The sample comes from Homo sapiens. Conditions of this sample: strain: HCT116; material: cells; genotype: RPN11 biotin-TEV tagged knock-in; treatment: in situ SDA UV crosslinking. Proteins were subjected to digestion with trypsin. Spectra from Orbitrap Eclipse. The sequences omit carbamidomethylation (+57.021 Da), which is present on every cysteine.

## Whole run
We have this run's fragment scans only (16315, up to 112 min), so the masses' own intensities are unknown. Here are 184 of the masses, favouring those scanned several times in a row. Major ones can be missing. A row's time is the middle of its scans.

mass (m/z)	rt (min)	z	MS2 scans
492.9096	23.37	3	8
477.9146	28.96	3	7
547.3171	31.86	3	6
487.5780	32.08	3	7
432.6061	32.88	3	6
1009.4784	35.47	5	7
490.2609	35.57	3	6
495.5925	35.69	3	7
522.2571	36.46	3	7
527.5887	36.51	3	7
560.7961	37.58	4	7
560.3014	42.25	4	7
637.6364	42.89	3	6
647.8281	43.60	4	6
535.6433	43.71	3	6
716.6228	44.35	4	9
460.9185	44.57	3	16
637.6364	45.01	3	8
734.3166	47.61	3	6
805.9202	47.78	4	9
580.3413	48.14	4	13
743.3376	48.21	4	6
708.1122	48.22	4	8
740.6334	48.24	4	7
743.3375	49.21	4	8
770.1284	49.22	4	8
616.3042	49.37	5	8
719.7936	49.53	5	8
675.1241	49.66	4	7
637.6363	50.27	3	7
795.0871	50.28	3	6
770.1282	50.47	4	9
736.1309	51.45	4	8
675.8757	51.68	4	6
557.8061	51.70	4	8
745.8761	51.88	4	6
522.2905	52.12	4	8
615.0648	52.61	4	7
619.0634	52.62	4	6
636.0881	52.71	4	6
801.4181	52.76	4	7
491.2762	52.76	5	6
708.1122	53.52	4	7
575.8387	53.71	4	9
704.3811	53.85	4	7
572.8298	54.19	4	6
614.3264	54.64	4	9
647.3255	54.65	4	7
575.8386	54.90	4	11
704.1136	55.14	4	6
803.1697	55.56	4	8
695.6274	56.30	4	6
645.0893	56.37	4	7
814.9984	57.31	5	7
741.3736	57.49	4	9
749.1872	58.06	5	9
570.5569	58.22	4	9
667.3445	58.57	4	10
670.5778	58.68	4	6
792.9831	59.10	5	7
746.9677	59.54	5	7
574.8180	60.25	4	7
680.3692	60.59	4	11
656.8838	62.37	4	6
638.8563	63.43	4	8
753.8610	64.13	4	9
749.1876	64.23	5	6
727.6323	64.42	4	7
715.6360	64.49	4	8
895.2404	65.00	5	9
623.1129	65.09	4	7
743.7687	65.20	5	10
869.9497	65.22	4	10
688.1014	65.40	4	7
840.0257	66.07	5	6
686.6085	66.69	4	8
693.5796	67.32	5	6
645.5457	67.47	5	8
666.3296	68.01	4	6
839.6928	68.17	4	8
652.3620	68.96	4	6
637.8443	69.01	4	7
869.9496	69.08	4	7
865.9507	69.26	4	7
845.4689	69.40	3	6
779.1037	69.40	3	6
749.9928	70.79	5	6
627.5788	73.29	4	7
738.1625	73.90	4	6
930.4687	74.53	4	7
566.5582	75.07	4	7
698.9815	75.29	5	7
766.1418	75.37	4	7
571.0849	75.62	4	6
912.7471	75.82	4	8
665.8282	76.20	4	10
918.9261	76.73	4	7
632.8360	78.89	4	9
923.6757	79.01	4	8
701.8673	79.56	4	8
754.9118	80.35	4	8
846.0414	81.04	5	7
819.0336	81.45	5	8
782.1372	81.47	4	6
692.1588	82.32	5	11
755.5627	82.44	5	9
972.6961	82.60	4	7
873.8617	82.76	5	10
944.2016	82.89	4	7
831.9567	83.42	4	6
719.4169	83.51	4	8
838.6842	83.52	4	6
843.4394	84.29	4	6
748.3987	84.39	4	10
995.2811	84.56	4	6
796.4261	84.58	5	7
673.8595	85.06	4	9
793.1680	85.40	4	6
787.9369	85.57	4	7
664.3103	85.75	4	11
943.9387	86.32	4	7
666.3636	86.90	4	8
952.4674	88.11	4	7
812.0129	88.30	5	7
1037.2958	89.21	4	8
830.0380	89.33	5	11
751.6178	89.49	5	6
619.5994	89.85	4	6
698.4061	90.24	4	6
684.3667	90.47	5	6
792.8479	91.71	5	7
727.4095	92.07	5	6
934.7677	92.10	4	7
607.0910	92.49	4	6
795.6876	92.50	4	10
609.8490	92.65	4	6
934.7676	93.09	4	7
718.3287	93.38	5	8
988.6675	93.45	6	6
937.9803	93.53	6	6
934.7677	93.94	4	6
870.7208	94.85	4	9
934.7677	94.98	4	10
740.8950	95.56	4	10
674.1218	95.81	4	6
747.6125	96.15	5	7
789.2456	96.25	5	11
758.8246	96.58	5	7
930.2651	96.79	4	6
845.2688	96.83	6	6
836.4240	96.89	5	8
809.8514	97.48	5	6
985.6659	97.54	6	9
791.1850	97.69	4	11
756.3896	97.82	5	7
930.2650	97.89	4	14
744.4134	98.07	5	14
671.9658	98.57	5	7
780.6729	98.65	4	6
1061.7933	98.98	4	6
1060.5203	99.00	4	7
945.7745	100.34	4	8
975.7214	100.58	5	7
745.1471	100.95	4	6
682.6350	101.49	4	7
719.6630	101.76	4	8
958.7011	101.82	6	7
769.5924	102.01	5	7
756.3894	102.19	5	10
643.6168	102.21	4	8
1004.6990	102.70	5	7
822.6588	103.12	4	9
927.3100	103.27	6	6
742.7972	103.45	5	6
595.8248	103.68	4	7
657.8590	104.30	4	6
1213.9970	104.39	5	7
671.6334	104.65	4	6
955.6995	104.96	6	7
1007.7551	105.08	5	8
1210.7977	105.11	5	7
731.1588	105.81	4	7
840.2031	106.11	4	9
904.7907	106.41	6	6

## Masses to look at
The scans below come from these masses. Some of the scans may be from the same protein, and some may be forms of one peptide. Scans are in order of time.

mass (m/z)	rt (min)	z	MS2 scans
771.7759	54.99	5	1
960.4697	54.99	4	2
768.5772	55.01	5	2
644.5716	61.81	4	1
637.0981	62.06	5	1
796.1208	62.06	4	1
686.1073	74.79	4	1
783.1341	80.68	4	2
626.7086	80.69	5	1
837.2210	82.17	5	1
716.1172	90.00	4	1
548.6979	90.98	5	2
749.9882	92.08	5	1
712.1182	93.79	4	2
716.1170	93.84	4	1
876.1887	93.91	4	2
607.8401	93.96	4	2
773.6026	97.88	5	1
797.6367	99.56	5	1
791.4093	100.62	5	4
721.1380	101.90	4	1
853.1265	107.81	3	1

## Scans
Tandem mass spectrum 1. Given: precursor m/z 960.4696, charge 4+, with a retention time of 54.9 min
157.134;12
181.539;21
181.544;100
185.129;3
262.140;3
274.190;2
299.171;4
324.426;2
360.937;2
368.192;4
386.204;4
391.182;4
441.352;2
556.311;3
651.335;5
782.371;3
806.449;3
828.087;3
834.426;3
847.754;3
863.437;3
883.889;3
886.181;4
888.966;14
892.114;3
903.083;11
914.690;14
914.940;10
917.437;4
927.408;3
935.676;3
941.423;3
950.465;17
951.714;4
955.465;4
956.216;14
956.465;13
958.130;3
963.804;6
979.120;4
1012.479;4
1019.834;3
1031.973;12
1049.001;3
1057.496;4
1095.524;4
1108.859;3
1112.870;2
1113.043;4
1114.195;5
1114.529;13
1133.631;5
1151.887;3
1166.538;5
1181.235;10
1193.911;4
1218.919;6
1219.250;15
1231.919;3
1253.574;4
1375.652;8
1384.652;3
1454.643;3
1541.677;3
Fragment matches:
262.140 → y2+ +DK
391.182 → y3+ +E
651.335 → y5+ +FI
782.371 → y6+ +M
950.465 → y8+ +PA
1166.538 → y10+ +SE
1253.574 → y11+ +S
1454.643 → y13+ +NS
1541.677 → y14+ +S
1031.973 → y19++
1057.496 → y29+++
1114.195 → y31+++ +GI
1151.887 → y32+++ +L
1218.919 → y34+++ +NS
185.129 → b2+ +AI
299.171 → b3+ +N
386.204 → b4+ +S
556.311 → b6+ +LG
806.449 → b8+ +IH
1133.631 → b11+ +VLD
888.966 → b17++
963.804 → b28+++
1019.834 → b30+++ +PA
368.192 → b4-H2O+
157.134 → a2+
956.216 → precursor-NH3++++
956.465 → precursor-NH3++++ M+1
1114.529 → y31+++ M+1
1219.250 → y34+++ M+1
First choice: AINSLGIHVLDSSRPTDPLSHSSNSSSEPAMFIEDK (high, 99%)
Source protein: ATPase WRNIP1 (WRNIP1, Q96S55)

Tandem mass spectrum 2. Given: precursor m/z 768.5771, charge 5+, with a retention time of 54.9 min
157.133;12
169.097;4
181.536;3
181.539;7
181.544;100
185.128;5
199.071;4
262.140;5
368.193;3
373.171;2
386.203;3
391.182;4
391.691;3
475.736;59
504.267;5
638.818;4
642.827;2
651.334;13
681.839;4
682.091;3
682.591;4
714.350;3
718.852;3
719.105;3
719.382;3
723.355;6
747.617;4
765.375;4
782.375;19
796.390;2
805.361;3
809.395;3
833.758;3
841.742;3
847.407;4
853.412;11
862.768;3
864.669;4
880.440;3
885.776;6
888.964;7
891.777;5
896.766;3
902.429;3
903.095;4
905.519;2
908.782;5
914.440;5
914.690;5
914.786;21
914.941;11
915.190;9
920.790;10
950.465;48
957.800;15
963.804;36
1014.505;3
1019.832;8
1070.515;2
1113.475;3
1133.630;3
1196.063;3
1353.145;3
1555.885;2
Same neutral mass as scan 1, in a different charge state and at about the same time. Recurring here: that scan's b17++, b28+++, b30+++, y2+, y3+, y5+, y6+ and y8+.
Fragment matches:
262.140 → y2+ +DK
391.182 → y3+ +E
504.267 → y4+ +I
651.334 → y5+ +F
782.375 → y6+ +M
391.691 → y6++
853.412 → y7+ +A
950.465 → y8+ +P
475.736 → y8++
185.128 → b2+ +AI
386.203 → b4+ +NS
905.519 → b9+
1133.630 → b11+ +LD
888.964 → b17++
833.758 → b24+++
862.768 → b25+++ +S
891.777 → b26+++ +S
920.790 → b27+++ +S
963.804 → b28+++ +E
1019.832 → b30+++ +PA
373.171 → y3-H2O+
368.193 → b4-H2O+
157.133 → a2+
169.097 → int(PA)
First choice: AINSLGIHVLDSSRPTDPLSHSSNSSSEPAMFIEDK (fairly high, 90%)
Source protein: ATPase WRNIP1 (WRNIP1, Q96S55)

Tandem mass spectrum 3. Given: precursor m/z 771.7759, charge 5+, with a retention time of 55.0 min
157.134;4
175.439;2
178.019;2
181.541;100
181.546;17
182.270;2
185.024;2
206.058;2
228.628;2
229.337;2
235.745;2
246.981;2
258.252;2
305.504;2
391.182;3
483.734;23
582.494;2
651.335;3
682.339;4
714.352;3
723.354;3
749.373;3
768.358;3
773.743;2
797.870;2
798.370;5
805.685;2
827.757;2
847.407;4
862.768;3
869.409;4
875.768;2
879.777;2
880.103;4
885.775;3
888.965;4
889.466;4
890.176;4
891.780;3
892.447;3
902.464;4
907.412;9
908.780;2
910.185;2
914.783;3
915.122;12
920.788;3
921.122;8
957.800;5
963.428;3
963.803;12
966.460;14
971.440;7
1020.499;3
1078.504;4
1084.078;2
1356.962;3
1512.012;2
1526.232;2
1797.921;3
Relative to scan 1, the neutral mass is about 15.99 Da heavier. Recurring here: that scan's b17++, b28+++, y3+ and y5+. Moved by the same mass: that scan's y6+ to 798.370, y8+ to 966.460.
Fragment matches:
391.182 → y3+ +EDK
651.335 → y5+ +FI
798.370 → y6+ +M[+15.9949]
869.409 → y7+ +A
966.460 → y8+ +P
483.734 → y8++
888.965 → b17++
862.768 → b25+++
891.780 → b26+++ +S
920.788 → b27+++ +S
963.803 → b28+++ +E
902.464 → y8-CH4SO+
157.134 → a2+
889.466 → b17++ M+1
921.122 → b27+++ M+1
First choice: AINSLGIHVLDSSRPTDPLSHSSNSSSEPAM[+15.9949]FIEDK (fairly high, 90%)
Source protein: ATPase WRNIP1 (WRNIP1, Q96S55)

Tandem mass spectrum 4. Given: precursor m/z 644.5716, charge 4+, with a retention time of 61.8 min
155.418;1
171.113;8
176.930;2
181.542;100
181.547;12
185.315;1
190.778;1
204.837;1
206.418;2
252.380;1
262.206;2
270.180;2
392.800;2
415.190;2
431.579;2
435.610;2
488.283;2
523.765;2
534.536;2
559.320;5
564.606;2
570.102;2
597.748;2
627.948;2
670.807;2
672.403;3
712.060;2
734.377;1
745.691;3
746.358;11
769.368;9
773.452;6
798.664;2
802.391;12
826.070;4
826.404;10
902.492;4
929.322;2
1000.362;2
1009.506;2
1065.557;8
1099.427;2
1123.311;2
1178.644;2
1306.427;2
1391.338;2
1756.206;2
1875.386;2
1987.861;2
Fragment matches:
488.283 → y4+
559.320 → y5+ +A
672.403 → y6+ +L
773.452 → y7+ +T
902.492 → y8+ +E
1065.557 → y9+ +Y
1178.644 → y10+ +I
1009.506 → y17++
745.691 → y19+++ +GC
769.368 → y20+++ +A
802.391 → y21+++ +V
826.070 → y22+++ +A
171.113 → b2+ +VA
270.180 → b3+ +V
826.404 → y22+++ M+1
First choice: VAVAGCCHGELDKIYETLALAER (high, 99%)
Source protein: Lariat debranching enzyme (DBR1, Q9UK59)

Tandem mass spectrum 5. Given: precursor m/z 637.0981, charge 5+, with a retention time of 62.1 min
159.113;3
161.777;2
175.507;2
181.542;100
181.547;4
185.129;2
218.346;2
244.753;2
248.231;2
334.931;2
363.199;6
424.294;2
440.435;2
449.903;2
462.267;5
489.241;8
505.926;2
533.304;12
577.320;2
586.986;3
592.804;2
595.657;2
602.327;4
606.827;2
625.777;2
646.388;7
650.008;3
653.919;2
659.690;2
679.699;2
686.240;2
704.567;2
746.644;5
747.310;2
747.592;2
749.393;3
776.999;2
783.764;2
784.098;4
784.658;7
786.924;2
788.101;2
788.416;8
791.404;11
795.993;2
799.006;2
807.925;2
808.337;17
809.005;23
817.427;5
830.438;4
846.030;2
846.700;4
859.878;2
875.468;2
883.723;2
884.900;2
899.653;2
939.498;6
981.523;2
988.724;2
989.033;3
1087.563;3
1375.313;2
Fragment matches:
363.199 → y3+ +TSR
462.267 → y4+ +V
533.304 → y5+ +A
646.388 → y6+ +L
746.644 → b20+++
784.658 → b21+++ +N
808.337 → b22+++ +A
846.030 → b23+++ +I
883.723 → b24+++ +L
First choice: DGCMHCDADGLHSLSYHPALNAILAVTSR (fairly high, 90%)
Source protein: Dual E2 ubiquitin-conjugating enzyme/E3 ubiquitin-protein ligase BIRC6 (BIRC6, Q9NR09)

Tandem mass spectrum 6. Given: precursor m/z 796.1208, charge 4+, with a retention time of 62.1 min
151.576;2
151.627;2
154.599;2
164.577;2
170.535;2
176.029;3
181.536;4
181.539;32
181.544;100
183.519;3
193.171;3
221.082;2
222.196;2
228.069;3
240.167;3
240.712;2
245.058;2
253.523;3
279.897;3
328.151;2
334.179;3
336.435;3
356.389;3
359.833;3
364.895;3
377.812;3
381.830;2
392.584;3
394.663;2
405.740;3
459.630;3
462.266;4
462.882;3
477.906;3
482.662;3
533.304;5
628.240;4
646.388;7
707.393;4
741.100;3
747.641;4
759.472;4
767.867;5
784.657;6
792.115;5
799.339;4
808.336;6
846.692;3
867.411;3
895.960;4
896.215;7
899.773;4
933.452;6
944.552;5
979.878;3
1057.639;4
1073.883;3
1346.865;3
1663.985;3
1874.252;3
The same neutral mass as scan 5, in a different charge state and at about the same time. Recurring here: scan 5's b21+++, b22+++, y4+, y5+ and y6+.
Fragment matches:
462.266 → y4+
533.304 → y5+ +A
646.388 → y6+ +L
759.472 → y7+ +I
944.552 → y9+ +NA
1057.639 → y10+ +L
707.393 → y20+++
784.657 → b21+++
808.336 → b22+++ +A
First choice: DGCMHCDADGLHSLSYHPALNAILAVTSR (fairly high, 90%)
Source protein: Dual E2 ubiquitin-conjugating enzyme/E3 ubiquitin-protein ligase BIRC6 (BIRC6, Q9NR09)

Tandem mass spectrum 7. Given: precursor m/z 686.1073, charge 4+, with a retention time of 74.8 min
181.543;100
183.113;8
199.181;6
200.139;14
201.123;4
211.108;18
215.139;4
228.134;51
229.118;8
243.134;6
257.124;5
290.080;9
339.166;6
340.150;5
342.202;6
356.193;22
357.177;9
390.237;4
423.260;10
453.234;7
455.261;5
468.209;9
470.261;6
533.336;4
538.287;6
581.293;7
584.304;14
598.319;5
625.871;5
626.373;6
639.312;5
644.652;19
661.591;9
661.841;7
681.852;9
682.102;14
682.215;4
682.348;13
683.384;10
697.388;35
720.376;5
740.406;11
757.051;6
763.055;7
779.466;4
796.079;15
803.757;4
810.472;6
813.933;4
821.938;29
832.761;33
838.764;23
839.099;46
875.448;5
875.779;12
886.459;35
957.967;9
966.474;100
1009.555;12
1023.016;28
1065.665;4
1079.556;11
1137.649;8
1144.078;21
Fragment matches:
423.260 → y3+ +YLK
538.287 → y4+ +D
779.466 → y6+ +LK
390.237 → y6++
1009.555 → y8+ +TE
1137.649 → y9+ +K
625.871 → y10++ +L
683.384 → y11++ +D
740.406 → y12++ +N
821.938 → y13++ +Y
886.459 → y14++ +E
966.474 → y15++ +C
644.652 → y15+++
1023.016 → y16++ +I
682.348 → y16+++
1079.556 → y17++ +L
1144.078 → y18++ +E
763.055 → y18+++
796.079 → y19+++ +V
838.764 → y20+++ +Q
228.134 → b2+ +VQ
356.193 → b3+ +Q
455.261 → b4+ +V
584.304 → b5+ +E
697.388 → b6+ +L
810.472 → b7+ +I
957.967 → y15-NH3++
211.108 → b2-NH3+
339.166 → b3-NH3+
200.139 → a2+
681.852 → precursor-NH3++++
201.123 → int(VE-CO)
215.139 → int(EL-CO)
229.118 → int(VE)
243.134 → int(EL)
257.124 → int(QQ)
290.080 → int(CE)
342.202 → int(VEL)
357.177 → int(QVE)
470.261 → int(QVEL)
626.373 → y10++ M+1
682.102 → precursor-NH3++++ M+1
839.099 → y20+++ M+1
First choice: VQQVELICEYNDLKTELKDYLK (high, 99%)
Source protein: Putative E3 ubiquitin-protein ligase UBR7 (UBR7, Q8N806)

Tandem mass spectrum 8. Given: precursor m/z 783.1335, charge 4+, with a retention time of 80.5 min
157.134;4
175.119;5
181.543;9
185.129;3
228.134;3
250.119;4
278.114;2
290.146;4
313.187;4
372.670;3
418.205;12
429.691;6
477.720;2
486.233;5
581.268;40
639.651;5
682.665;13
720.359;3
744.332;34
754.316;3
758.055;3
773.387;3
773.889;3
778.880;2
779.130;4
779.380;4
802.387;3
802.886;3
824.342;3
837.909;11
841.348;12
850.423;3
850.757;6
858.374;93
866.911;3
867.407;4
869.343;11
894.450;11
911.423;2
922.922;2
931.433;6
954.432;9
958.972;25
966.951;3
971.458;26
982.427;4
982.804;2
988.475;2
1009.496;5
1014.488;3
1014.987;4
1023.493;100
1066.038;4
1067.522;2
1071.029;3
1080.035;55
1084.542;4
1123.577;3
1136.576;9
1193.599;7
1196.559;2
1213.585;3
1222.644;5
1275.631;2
Fragment matches:
175.119 → y1+ +R
290.146 → y2+ +D
418.205 → y3+ +Q
581.268 → y4+ +Y
744.332 → y5+ +Y
372.670 → y5++
858.374 → y6+ +N
429.691 → y6++
971.458 → y7+ +I
486.233 → y7++
1084.542 → y8+ +L
1213.585 → y9+ +E
185.129 → b2+ +LA
313.187 → b3+ +Q
911.423 → b8+
1123.577 → b10+ +IV
1222.644 → b11+ +V
773.387 → b14++ +HAD
837.909 → b15++ +E
894.450 → b16++ +L
958.972 → b17++ +E
639.651 → b17+++
1023.493 → b18++ +E
682.665 → b18+++
1080.035 → b19++ +L
720.359 → b19+++
1136.576 → b20++ +I
758.055 → b20+++
1193.599 → b21++ +N
850.423 → b22+++ +Y
841.348 → y6-NH3+
477.720 → y7-NH3++
1067.522 → y8-NH3+
1196.559 → y9-NH3+
1014.488 → b18-H2O++
1014.987 → b18-NH3++
1071.029 → b19-H2O++
157.134 → a2+
778.880 → precursor-NH3++++
228.134 → int(IN)
250.119 → int(NY-CO)
278.114 → int(NY)
773.889 → b14++ M+1
779.130 → precursor-NH3++++ M+1
779.380 → precursor-NH3++++ M+2
850.757 → b22+++ M+1
First choice: LAQMCGLHIVVHADELEELINYYQDR (high, 99%)
Source protein: Clathrin heavy chain 1 (CLTC, Q00610)

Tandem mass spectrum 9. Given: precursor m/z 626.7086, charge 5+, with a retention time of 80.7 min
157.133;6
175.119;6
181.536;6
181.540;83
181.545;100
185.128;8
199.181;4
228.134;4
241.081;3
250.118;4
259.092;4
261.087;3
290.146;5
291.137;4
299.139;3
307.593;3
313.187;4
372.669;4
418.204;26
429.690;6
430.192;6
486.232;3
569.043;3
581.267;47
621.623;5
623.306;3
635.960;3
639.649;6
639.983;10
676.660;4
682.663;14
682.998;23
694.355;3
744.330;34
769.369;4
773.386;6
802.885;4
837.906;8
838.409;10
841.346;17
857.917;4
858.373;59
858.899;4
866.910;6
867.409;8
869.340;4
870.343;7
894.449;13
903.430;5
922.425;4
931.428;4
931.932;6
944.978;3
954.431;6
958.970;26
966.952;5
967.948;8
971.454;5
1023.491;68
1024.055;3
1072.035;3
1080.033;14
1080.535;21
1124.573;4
Same neutral mass as scan 8, at another charge and at about the same time. Recurring here: that scan's y3+, y4+, y5+, y5++, y6+, y6++, y7+ and y7++.
Fragment matches:
175.119 → y1+ +R
290.146 → y2+ +D
418.204 → y3+ +Q
581.267 → y4+ +Y
291.137 → y4++
744.330 → y5+ +Y
372.669 → y5++
858.373 → y6+ +N
429.690 → y6++
971.454 → y7+ +I
486.232 → y7++
185.128 → b2+ +LA
313.187 → b3+ +Q
773.386 → b14++
837.906 → b15++ +E
894.449 → b16++ +L
958.970 → b17++ +E
639.649 → b17+++
1023.491 → b18++ +E
682.663 → b18+++
1080.033 → b19++ +L
841.346 → y6-NH3+
157.133 → a2+
623.306 → precursor-NH3^5
228.134 → int(IN)
241.081 → int(EE-H2O)
259.092 → int(EE)
430.192 → y6++ M+1
639.983 → b17+++ M+1
682.998 → b18+++ M+1
838.409 → b15++ M+1
1080.535 → b19++ M+1
First choice: LAQMCGLHIVVHADELEELINYYQDR (high, 99%)
Source protein: Clathrin heavy chain 1 (CLTC, Q00610)

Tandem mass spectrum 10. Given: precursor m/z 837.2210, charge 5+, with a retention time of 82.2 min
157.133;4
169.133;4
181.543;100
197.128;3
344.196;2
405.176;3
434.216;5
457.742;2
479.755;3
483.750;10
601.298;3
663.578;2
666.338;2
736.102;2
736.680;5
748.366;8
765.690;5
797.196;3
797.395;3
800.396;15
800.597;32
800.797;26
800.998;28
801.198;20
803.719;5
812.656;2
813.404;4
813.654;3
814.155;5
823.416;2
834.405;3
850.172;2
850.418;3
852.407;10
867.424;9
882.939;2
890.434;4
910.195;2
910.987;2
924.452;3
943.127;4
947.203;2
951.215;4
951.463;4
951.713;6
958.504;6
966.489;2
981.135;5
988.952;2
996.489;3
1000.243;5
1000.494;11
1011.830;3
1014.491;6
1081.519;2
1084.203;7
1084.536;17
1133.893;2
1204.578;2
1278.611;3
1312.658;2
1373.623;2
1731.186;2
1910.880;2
Fragment matches:
867.424 → y7+
434.216 → y7++
966.489 → y8+ +V
483.750 → y8++
1081.519 → y9+ +D
1373.623 → y11+ +EY
736.680 → y18+++
765.690 → y19+++ +S
1204.578 → y20++ +L
852.407 → y21+++ +F
981.135 → y25+++
1084.203 → y28+++ +PLV
800.396 → y34^5
157.133 → a2+
800.597 → y34^5 M+1
800.797 → y34^5 M+2
800.998 → y34^5 M+3
1084.536 → y28+++ M+1
First choice: ALPVFEQFPLVDGTLFLSPSRHDEIEYDVPCHLQGR (fairly high, 90%)
Source protein: Headcase protein homolog (HECA, Q9UBI9)

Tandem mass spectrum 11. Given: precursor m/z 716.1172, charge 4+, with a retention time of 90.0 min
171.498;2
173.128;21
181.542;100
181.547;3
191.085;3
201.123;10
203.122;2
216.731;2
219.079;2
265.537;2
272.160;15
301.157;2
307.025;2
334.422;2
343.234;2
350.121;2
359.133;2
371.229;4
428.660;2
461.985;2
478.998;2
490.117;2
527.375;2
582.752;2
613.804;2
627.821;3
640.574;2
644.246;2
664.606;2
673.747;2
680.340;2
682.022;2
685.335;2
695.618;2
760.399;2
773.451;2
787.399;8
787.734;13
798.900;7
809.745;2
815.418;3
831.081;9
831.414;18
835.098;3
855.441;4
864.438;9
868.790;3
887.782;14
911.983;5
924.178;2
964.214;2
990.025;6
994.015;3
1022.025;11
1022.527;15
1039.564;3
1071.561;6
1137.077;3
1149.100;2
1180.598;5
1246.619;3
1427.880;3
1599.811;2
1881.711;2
Fragment matches:
627.821 → y10++
685.335 → y11++ +D
798.900 → y14++ +GLG
855.441 → y15++ +L
911.983 → y16++ +I
1022.025 → y18++ +GY
1071.561 → y19++ +V
1137.077 → y20++ +M
1180.598 → y21++ +S
787.399 → y21+++
831.081 → y22+++ +M
887.782 → y24+++ +AV
201.123 → b2+ +SL
272.160 → b3+ +A
371.229 → b4+ +V
990.025 → y18-CH4SO++
1039.564 → y19-CH4SO++
173.128 → a2+
343.234 → a4+
350.121 → int(MSM)
787.734 → y21+++ M+1
831.414 → y22+++ M+1
1022.527 → y18++ M+1
First choice: SLAVMSMVGYILGLGDRHPSNLM[+15.9949]LDR (high, 99%)
Source protein: Serine/threonine-protein kinase mTOR (MTOR, P42345)

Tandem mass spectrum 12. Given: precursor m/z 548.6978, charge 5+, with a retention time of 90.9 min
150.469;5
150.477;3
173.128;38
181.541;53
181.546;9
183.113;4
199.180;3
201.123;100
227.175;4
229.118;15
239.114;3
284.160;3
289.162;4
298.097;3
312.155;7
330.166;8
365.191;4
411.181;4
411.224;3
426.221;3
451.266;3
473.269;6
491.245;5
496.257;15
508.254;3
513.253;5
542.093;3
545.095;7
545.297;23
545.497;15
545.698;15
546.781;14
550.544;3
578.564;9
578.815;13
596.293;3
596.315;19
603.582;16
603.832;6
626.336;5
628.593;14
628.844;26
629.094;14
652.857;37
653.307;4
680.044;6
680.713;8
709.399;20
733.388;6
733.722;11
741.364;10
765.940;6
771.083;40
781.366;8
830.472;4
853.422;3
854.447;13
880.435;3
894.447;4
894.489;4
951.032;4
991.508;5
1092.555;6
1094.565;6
Fragment matches:
289.162 → y2+ +NR
426.221 → y3+ +H
513.253 → y4+ +S
626.336 → y5+ +L
741.364 → y6+ +D
854.447 → y7+ +L
991.508 → y8+ +H
496.257 → y8++
1092.555 → y9+ +T
546.781 → y9++
596.315 → y10++ +V
652.857 → y11++ +L
709.399 → y12++ +L
473.269 → y12+++
765.940 → y13++ +L
894.489 → y15++ +EQ
951.032 → y16++ +L
680.044 → y17+++ +H
733.388 → y18+++ +C
771.083 → y19+++ +L
229.118 → b2+ +DL
330.166 → b3+ +T
312.155 → b3-H2O+
411.224 → b4-H2O+
596.293 → b10-H2O++
201.123 → a2+
545.095 → precursor-H2O^5
545.297 → precursor-NH3^5
199.180 → int(LL-CO)
227.175 → int(LL)
239.114 → int(TH)
298.097 → int(CH)
411.181 → int(LCH)
451.266 → int(LVTH)
508.254 → int(HLEQ)
545.497 → precursor-NH3^5 M+1
545.698 → precursor-NH3^5 M+2
733.722 → y18+++ M+1
First choice: DLTVLCHLEQLLLVTHLDLSHNR (high, 99%)
Source protein: Geranylgeranyl transferase type-2 subunit alpha (RABGGTA, Q92696)

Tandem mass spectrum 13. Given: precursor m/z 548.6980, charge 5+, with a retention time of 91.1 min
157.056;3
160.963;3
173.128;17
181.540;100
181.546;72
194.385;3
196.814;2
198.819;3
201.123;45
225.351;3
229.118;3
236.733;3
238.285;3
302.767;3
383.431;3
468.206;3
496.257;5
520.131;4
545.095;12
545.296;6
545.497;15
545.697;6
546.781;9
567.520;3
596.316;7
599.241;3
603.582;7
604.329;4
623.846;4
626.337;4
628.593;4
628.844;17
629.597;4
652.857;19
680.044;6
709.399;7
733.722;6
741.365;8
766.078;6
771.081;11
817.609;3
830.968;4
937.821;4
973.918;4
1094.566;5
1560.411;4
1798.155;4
Same precursor as scan 12 and at about the same time. Shared peaks include scan 12's y6+, y8++, y9++, y10++, y11++, y12++, y17+++ and y19+++.
Fragment matches:
626.337 → y5+
741.365 → y6+ +D
496.257 → y8++ +HL
546.781 → y9++ +T
596.316 → y10++ +V
652.857 → y11++ +L
709.399 → y12++ +L
680.044 → y17+++
771.081 → y19+++ +LC
229.118 → b2+ +DL
201.123 → a2+
545.095 → precursor-H2O^5
545.296 → precursor-NH3^5
545.497 → precursor-NH3^5 M+1
545.697 → precursor-NH3^5 M+2
First choice: DLTVLCHLEQLLLVTHLDLSHNR (fairly high, 90%)
Source protein: Geranylgeranyl transferase type-2 subunit alpha (RABGGTA, Q92696)

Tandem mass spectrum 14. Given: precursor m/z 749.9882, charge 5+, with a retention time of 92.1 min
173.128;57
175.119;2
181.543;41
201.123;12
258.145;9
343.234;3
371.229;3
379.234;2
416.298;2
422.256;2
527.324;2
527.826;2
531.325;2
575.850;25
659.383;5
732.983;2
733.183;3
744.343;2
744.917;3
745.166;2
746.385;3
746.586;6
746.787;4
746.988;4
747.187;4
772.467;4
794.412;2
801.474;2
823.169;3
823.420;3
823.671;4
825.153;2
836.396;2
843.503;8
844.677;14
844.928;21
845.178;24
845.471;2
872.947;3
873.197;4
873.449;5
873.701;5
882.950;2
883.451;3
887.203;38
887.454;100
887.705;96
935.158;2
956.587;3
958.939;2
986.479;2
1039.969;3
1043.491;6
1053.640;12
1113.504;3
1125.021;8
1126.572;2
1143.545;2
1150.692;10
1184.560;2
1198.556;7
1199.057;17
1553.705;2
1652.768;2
Fragment matches:
175.119 → y1+ +R
416.298 → y3+ +LK
531.325 → y4+ +D
659.383 → y5+ +Q
772.467 → y6+ +I
843.503 → y7+ +A
422.256 → y7++
956.587 → y8+ +L
1053.640 → y9+ +P
527.324 → y9++
1150.692 → y10+ +P
575.850 → y10++
201.123 → b2+ +SL
258.145 → b3+ +G
371.229 → b4+ +L
1143.545 → b20++
173.128 → a2+
343.234 → a4+
746.385 → precursor-H2O^5
746.586 → precursor-NH3^5
379.234 → int(PPLA)
527.826 → y9++ M+1
746.787 → precursor-NH3^5 M+1
746.988 → precursor-NH3^5 M+2
747.187 → precursor-NH3^5 M+3
First choice: SLGLSDEEIVKFSEAEHWLDYFPPLAIQDLKR (fairly high, 90%)
Source protein: Leucine--tRNA ligase, cytoplasmic (LARS1, Q9P2J5)

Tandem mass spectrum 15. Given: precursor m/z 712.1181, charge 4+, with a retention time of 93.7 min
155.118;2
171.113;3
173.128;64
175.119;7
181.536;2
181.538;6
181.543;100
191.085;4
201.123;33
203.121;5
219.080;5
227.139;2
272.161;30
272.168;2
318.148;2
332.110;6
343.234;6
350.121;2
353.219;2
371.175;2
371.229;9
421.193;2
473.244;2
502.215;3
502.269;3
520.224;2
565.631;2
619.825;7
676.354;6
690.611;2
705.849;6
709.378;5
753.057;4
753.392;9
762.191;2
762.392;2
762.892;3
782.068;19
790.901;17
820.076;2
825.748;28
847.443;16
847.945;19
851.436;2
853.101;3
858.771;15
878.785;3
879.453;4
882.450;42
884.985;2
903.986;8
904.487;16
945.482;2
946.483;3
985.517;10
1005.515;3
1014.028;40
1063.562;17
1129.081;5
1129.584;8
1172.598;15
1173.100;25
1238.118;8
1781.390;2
Relative to scan 11, this peptide measures about 16.00 Da lighter. Recurring here: scan 11's b2+, b3+ and b4+. Moved by the same mass, divided by the ion's charge: scan 11's y10++ to 619.825, y14++ to 790.901, y15++ to 847.443, y16++ to 903.986, y18++ to 1014.028.
Fragment matches:
175.119 → y1+ +R
945.482 → y8+
473.244 → y8++
619.825 → y10++ +RH
705.849 → y12++ +GD
762.392 → y13++ +L
790.901 → y14++ +G
847.443 → y15++ +L
903.986 → y16++ +I
985.517 → y17++ +Y
1014.028 → y18++ +G
676.354 → y18+++
1063.562 → y19++ +V
709.378 → y19+++
1129.081 → y20++ +M
753.057 → y20+++
1172.598 → y21++ +S
782.068 → y21+++
1238.118 → y22++ +M
825.748 → y22+++
858.771 → y23+++ +V
201.123 → b2+ +SL
272.161 → b3+ +A
371.229 → b4+ +V
502.269 → b5+ +M
753.392 → y13-H2O++
1005.515 → y18-NH3++
353.219 → b4-H2O+
173.128 → a2+
343.234 → a4+
171.113 → int(AV)
191.085 → int(MS-CO)
219.080 → int(MS)
318.148 → int(VMS)
332.110 → int(MSM-H2O)
350.121 → int(MSM)
762.892 → y13++ M+1
847.945 → y15++ M+1
904.487 → y16++ M+1
1129.584 → y20++ M+1
1173.100 → y21++ M+1
First choice: SLAVMSMVGYILGLGDRHPSNLMLDR (high, 99%)
Source protein: Serine/threonine-protein kinase mTOR (MTOR, P42345)

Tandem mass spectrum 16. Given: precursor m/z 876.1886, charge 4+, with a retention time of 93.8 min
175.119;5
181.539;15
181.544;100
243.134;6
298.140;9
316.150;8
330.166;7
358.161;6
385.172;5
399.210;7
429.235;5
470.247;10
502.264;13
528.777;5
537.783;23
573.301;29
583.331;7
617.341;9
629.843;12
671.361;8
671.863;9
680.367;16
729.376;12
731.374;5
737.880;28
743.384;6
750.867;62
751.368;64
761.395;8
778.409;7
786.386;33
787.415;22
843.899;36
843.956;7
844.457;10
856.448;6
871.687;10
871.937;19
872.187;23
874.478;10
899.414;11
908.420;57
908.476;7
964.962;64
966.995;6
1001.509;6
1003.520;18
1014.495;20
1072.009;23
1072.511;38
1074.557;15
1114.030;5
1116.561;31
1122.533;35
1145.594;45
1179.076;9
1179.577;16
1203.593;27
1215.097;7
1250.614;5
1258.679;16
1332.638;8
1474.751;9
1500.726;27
Fragment matches:
175.119 → y1+ +R
399.210 → y3+ +SH
470.247 → y4+ +A
583.331 → y5+ +L
856.448 → y7+ +CL
1116.561 → y9+ +PY
1203.593 → y10+ +S
1332.638 → y11+ +E
1500.726 → y13+ +PA
750.867 → y13++
786.386 → y14++ +A
843.899 → y15++ +D
908.420 → y16++ +E
964.962 → y17++ +L
1014.495 → y18++ +V
1072.009 → y19++ +D
1122.533 → y20++ +T
1179.076 → y21++ +L
617.341 → b5+
761.395 → b7+ +GS
874.478 → b8+ +L
1003.520 → b9+ +E
502.264 → b9++
1074.557 → b10+ +A
537.783 → b10++
1145.594 → b11+ +A
573.301 → b11++
1258.679 → b12+ +L
629.843 → b12++
680.367 → b13++ +T
1474.751 → b14+ +D
737.880 → b14++
787.415 → b15++ +V
843.956 → b16++ +L
908.476 → b17++ +E
1001.509 → b19++ +DA
899.414 → y16-H2O++
1114.030 → y20-NH3++
743.384 → b7-H2O+
528.777 → b10-H2O++
671.361 → b13-H2O++
778.409 → b15-H2O++
871.687 → precursor-H2O++++
871.937 → precursor-NH3++++
243.134 → int(EI)
298.140 → int(PAE)
316.150 → int(TDV)
330.166 → int(SLE)
358.161 → int(LED)
385.172 → int(PAES)
429.235 → int(LTDV)
671.863 → b13-H2O++ M+1
751.368 → y13++ M+1
844.457 → b16++ M+1
872.187 → precursor-NH3++++ M+1
1072.511 → y19++ M+1
1179.577 → y21++ M+1
First choice: FREIAGSLEAALTDVLEDAPAESPYCLLASHR (high, 99%)
Source protein: Conserved oligomeric Golgi complex subunit 2 (COG2, Q14746)

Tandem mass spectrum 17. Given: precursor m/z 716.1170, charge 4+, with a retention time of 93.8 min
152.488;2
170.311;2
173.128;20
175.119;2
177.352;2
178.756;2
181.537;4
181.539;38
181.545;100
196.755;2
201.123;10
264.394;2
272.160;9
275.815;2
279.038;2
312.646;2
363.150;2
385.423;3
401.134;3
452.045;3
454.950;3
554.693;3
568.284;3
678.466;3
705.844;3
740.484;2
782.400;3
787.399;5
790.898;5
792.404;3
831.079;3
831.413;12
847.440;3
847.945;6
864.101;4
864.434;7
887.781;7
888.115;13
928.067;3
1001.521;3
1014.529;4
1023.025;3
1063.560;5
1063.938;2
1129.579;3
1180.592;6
The same precursor as scan 11, but 4 min later. A modification may sit on another residue here, which would move the fragments between the two sites. Recurring here: that scan's b2+, b3+, y21++, y21+++, y22+++ and y24+++.
Fragment matches:
175.119 → y1+ +R
705.844 → y12++
790.898 → y14++ +GL
847.440 → y15++ +L
1063.560 → y19++
1180.592 → y21++ +SM[+15.9949]
787.399 → y21+++
831.079 → y22+++ +M
864.101 → y23+++ +V
887.781 → y24+++ +A
201.123 → b2+ +SL
272.160 → b3+ +A
173.128 → a2+
864.434 → y23+++ M+1
888.115 → y24+++ M+1
First choice: SLAVMSM[+15.9949]VGYILGLGDRHPSNLMLDR (medium, 80%) or SLAVM[+15.9949]SMVGYILGLGDRHPSNLMLDR (very low, 10%)
Localization is not certain.
Source protein: Serine/threonine-protein kinase mTOR (MTOR, P42345)

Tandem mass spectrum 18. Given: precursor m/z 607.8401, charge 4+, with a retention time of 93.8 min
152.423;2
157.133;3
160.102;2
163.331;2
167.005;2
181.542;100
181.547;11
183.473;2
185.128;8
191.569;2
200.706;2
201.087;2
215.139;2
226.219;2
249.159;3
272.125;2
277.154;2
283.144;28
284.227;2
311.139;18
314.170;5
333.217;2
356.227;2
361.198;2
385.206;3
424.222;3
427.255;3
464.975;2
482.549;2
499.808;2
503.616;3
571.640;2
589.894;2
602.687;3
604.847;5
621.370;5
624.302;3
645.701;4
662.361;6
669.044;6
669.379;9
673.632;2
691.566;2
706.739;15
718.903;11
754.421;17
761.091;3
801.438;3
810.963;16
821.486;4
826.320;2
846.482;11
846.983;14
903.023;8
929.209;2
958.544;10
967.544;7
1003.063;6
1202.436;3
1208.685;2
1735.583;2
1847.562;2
Fragment matches:
621.370 → y5+
821.486 → y7+ +SL
958.544 → y8+ +H
1208.685 → y10+ +HL
604.847 → y10++
662.361 → y11++ +D
718.903 → y12++ +L
754.421 → y13++ +A
810.963 → y14++ +L
846.482 → y15++ +A
903.023 → y16++ +L
967.544 → y17++ +E
1003.063 → y18++ +A
669.044 → y18+++
706.739 → y19+++ +L
761.091 → y20+++ +Y
311.139 → b2+ +FY
424.222 → b3+ +L
624.302 → b5+ +AE
283.144 → a2+
157.133 → int(LA-CO)
185.128 → int(LA)
201.087 → int(AE)
249.159 → int(YL-CO)
277.154 → int(YL)
314.170 → int(LAE)
385.206 → int(AELA)
427.255 → int(LAEL)
669.379 → y18+++ M+1
846.983 → y15++ M+1
First choice: FYLAELALALDHLHSLGIIYR (high, 99%)
Source protein: Ribosomal protein S6 kinase alpha-2 (RPS6KA2, Q15349) (or a close relative)

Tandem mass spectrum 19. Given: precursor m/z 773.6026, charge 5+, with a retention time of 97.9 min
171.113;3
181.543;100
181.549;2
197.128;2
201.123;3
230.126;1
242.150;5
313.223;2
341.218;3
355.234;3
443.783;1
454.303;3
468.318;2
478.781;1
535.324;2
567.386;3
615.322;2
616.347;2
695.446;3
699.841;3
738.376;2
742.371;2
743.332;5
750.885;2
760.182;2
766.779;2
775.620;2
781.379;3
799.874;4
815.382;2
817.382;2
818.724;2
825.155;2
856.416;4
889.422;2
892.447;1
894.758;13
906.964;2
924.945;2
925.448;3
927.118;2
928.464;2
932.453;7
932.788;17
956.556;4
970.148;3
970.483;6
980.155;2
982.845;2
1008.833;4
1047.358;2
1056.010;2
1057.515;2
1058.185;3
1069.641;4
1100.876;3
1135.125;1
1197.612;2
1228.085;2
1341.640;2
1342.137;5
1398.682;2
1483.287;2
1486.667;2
Fragment matches:
815.382 → y6+
928.464 → y7+ +I
743.332 → y12++
799.874 → y13++ +L
856.416 → y14++ +L
924.945 → y15++ +H
1056.010 → y17++ +YV
818.724 → y20+++ +DDL
1341.640 → y22++ +DL
894.758 → y22+++
932.453 → y23+++ +I
970.148 → y24+++ +L
171.113 → b2+ +VA
242.150 → b3+ +A
341.218 → b4+ +V
454.303 → b5+ +L
567.386 → b6+ +L
695.446 → b7+ +Q
956.556 → b9+ +FN
1069.641 → b10+ +L
313.223 → a4+
355.234 → int(LLQ)
925.448 → y15++ M+1
932.788 → y23+++ M+1
970.483 → y24+++ M+1
1342.137 → y22++ M+1
First choice: VAAVLLQFNLIDLDDLYVHLLPADNCIMDEHKR (high, 99%)
Source protein: THO complex subunit 2 (THOC2, Q8NI27)

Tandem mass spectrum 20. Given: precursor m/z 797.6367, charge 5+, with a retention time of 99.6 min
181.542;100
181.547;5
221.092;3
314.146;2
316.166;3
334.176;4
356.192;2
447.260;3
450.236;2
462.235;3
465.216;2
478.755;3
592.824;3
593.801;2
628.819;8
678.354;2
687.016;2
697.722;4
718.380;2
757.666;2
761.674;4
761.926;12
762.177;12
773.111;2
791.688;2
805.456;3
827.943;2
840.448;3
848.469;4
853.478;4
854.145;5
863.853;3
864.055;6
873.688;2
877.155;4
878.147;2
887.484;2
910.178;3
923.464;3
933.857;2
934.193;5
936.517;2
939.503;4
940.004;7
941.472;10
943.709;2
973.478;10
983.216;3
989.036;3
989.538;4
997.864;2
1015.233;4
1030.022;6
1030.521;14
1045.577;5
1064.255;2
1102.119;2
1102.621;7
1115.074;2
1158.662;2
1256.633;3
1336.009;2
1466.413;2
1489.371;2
Fragment matches:
718.380 → y12++
939.503 → y16++
989.036 → y17++ +V
1045.577 → y18++ +L
1102.119 → y19++ +L
1158.662 → y20++ +L
853.478 → y22+++ +NQ
877.155 → y23+++ +A
910.178 → y24+++ +V
933.857 → y25+++ +A
1015.233 → y27+++ +PF
1064.255 → y28+++ +F
941.472 → b8+
1256.633 → b11+ +PFA
450.236 → b4-H2O+
923.464 → b8-H2O+
934.193 → y25+++ M+1
940.004 → y16++ M+1
989.538 → y17++ M+1
First choice: EPLQQPTFPFAVANQLLLVSLLEHLSHVHEPNPLR (fairly high, 90%)
Source protein: Eukaryotic translation initiation factor 2-alpha kinase 1 (EIF2AK1, Q9BQI3)

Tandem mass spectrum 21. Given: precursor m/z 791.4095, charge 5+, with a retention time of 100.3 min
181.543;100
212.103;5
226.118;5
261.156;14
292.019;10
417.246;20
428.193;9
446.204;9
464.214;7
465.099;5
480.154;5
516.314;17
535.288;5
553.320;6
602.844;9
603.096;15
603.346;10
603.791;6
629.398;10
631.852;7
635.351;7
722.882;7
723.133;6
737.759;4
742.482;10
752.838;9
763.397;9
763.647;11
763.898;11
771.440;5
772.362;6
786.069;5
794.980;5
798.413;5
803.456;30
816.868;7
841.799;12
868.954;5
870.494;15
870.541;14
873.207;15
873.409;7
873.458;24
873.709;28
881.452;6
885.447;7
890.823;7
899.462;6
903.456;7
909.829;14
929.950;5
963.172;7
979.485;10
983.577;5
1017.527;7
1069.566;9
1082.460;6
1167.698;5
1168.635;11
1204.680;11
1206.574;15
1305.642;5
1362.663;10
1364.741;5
Fragment matches:
553.320 → y4+
870.494 → y7+ +GLF
983.577 → y8+ +L
1167.698 → y10+ +AL
1204.680 → y22++
803.456 → y22+++
841.799 → y23+++ +D
890.823 → y24+++ +F
909.829 → y25+++ +G
963.172 → y26+++ +C
1017.527 → y27+++ +Y
464.214 → b5+
903.456 → b9+
212.103 → b3-H2O+
446.204 → b5-H2O+
772.362 → b8-H2O+
885.447 → b9-H2O+
480.154 → int(CGFD)
First choice: GTASFPQTIYCGFDPTADSLHVGHLLALLGLFHLQR (fairly high, 90%)
Source protein: Tyrosine--tRNA ligase, mitochondrial (YARS2, Q9Y2Z4)

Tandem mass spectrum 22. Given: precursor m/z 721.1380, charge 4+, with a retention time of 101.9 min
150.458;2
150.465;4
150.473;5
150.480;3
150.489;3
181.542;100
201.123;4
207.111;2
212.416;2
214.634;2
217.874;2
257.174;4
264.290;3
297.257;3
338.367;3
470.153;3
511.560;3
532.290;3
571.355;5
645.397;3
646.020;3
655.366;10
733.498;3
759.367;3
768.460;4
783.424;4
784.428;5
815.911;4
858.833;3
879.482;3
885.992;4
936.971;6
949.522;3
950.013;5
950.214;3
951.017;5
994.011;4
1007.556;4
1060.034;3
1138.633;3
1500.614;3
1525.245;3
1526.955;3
Fragment matches:
655.366 → y5+
783.424 → y6+ +Q
1138.633 → y9+ +ELL
759.367 → b13++
815.911 → b14++ +L
936.971 → b16++ +LE
879.482 → y7-NH3+
First choice: [-17.0265]-QQNHLSCFLHVLGLLELLQPHVFR (fairly high, 90%)
Source protein: Integrator complex subunit 1 (INTS1, Q8N201)

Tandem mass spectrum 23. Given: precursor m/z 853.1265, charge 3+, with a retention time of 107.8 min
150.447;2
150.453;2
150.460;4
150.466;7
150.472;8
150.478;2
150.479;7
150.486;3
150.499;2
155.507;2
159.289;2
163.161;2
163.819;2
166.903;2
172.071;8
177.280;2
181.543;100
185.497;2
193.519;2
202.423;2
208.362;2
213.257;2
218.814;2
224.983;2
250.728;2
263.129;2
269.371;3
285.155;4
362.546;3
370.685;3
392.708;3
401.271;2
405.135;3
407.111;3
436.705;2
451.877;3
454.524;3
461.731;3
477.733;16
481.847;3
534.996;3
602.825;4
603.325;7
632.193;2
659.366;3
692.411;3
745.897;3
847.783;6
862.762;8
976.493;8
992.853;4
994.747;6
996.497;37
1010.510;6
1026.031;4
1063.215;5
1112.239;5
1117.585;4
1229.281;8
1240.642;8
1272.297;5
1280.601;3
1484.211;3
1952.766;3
Fragment matches:
1240.642 → y10+
745.897 → y12++ +HI
602.825 → b10++
659.366 → b11++ +I
First choice: IDRDVQILNHILDDIEFFITK (low, 60%) or other (low, 40%)
Source protein: Epidermal growth factor receptor kinase substrate 8 (EPS8, Q12929), if the peptide is right

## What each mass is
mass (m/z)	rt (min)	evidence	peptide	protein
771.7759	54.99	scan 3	AINSLGIHVLDSSRPTDPLSHSSNSSSEPAM[+15.9949]FIEDK	WRNIP1
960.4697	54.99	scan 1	AINSLGIHVLDSSRPTDPLSHSSNSSSEPAMFIEDK	WRNIP1
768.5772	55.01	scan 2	AINSLGIHVLDSSRPTDPLSHSSNSSSEPAMFIEDK	WRNIP1
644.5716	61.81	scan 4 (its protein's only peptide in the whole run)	VAVAGCCHGELDKIYETLALAER	DBR1 (rests on one peptide)
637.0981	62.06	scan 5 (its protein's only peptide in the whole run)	DGCMHCDADGLHSLSYHPALNAILAVTSR	BIRC6 (rests on one peptide)
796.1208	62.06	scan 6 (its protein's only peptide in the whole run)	DGCMHCDADGLHSLSYHPALNAILAVTSR	BIRC6 (rests on one peptide)
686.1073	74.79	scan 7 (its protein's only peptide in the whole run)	VQQVELICEYNDLKTELKDYLK	UBR7 (rests on one peptide)
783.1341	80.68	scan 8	LAQMCGLHIVVHADELEELINYYQDR	CLTC
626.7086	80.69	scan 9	LAQMCGLHIVVHADELEELINYYQDR	CLTC
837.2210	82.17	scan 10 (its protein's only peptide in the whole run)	ALPVFEQFPLVDGTLFLSPSRHDEIEYDVPCHLQGR	HECA (rests on one peptide)
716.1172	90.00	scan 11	SLAVMSMVGYILGLGDRHPSNLM[+15.9949]LDR	MTOR
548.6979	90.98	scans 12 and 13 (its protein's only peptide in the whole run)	DLTVLCHLEQLLLVTHLDLSHNR	RABGGTA (rests on one peptide)
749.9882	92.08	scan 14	SLGLSDEEIVKFSEAEHWLDYFPPLAIQDLKR	LARS1
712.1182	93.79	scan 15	SLAVMSMVGYILGLGDRHPSNLMLDR	MTOR
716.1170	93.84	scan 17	SLAVMSM[+15.9949]VGYILGLGDRHPSNLMLDR (site uncertain)	MTOR
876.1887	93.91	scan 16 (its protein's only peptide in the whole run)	FREIAGSLEAALTDVLEDAPAESPYCLLASHR	COG2 (rests on one peptide)
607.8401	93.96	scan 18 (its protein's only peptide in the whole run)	FYLAELALALDHLHSLGIIYR	RPS6KA2 (or a close relative) (rests on one peptide)
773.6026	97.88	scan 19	VAAVLLQFNLIDLDDLYVHLLPADNCIMDEHKR	THOC2
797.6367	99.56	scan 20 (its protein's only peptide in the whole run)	EPLQQPTFPFAVANQLLLVSLLEHLSHVHEPNPLR	EIF2AK1 (rests on one peptide)
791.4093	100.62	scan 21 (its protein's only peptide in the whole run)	GTASFPQTIYCGFDPTADSLHVGHLLALLGLFHLQR	YARS2 (rests on one peptide)
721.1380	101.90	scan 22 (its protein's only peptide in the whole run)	[-17.0265]-QQNHLSCFLHVLGLLELLQPHVFR	INTS1 (rests on one peptide)
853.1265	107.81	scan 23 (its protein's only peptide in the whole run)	IDRDVQILNHILDDIEFFITK (uncertain)	EPS8, if the peptide is right (rests on one peptide)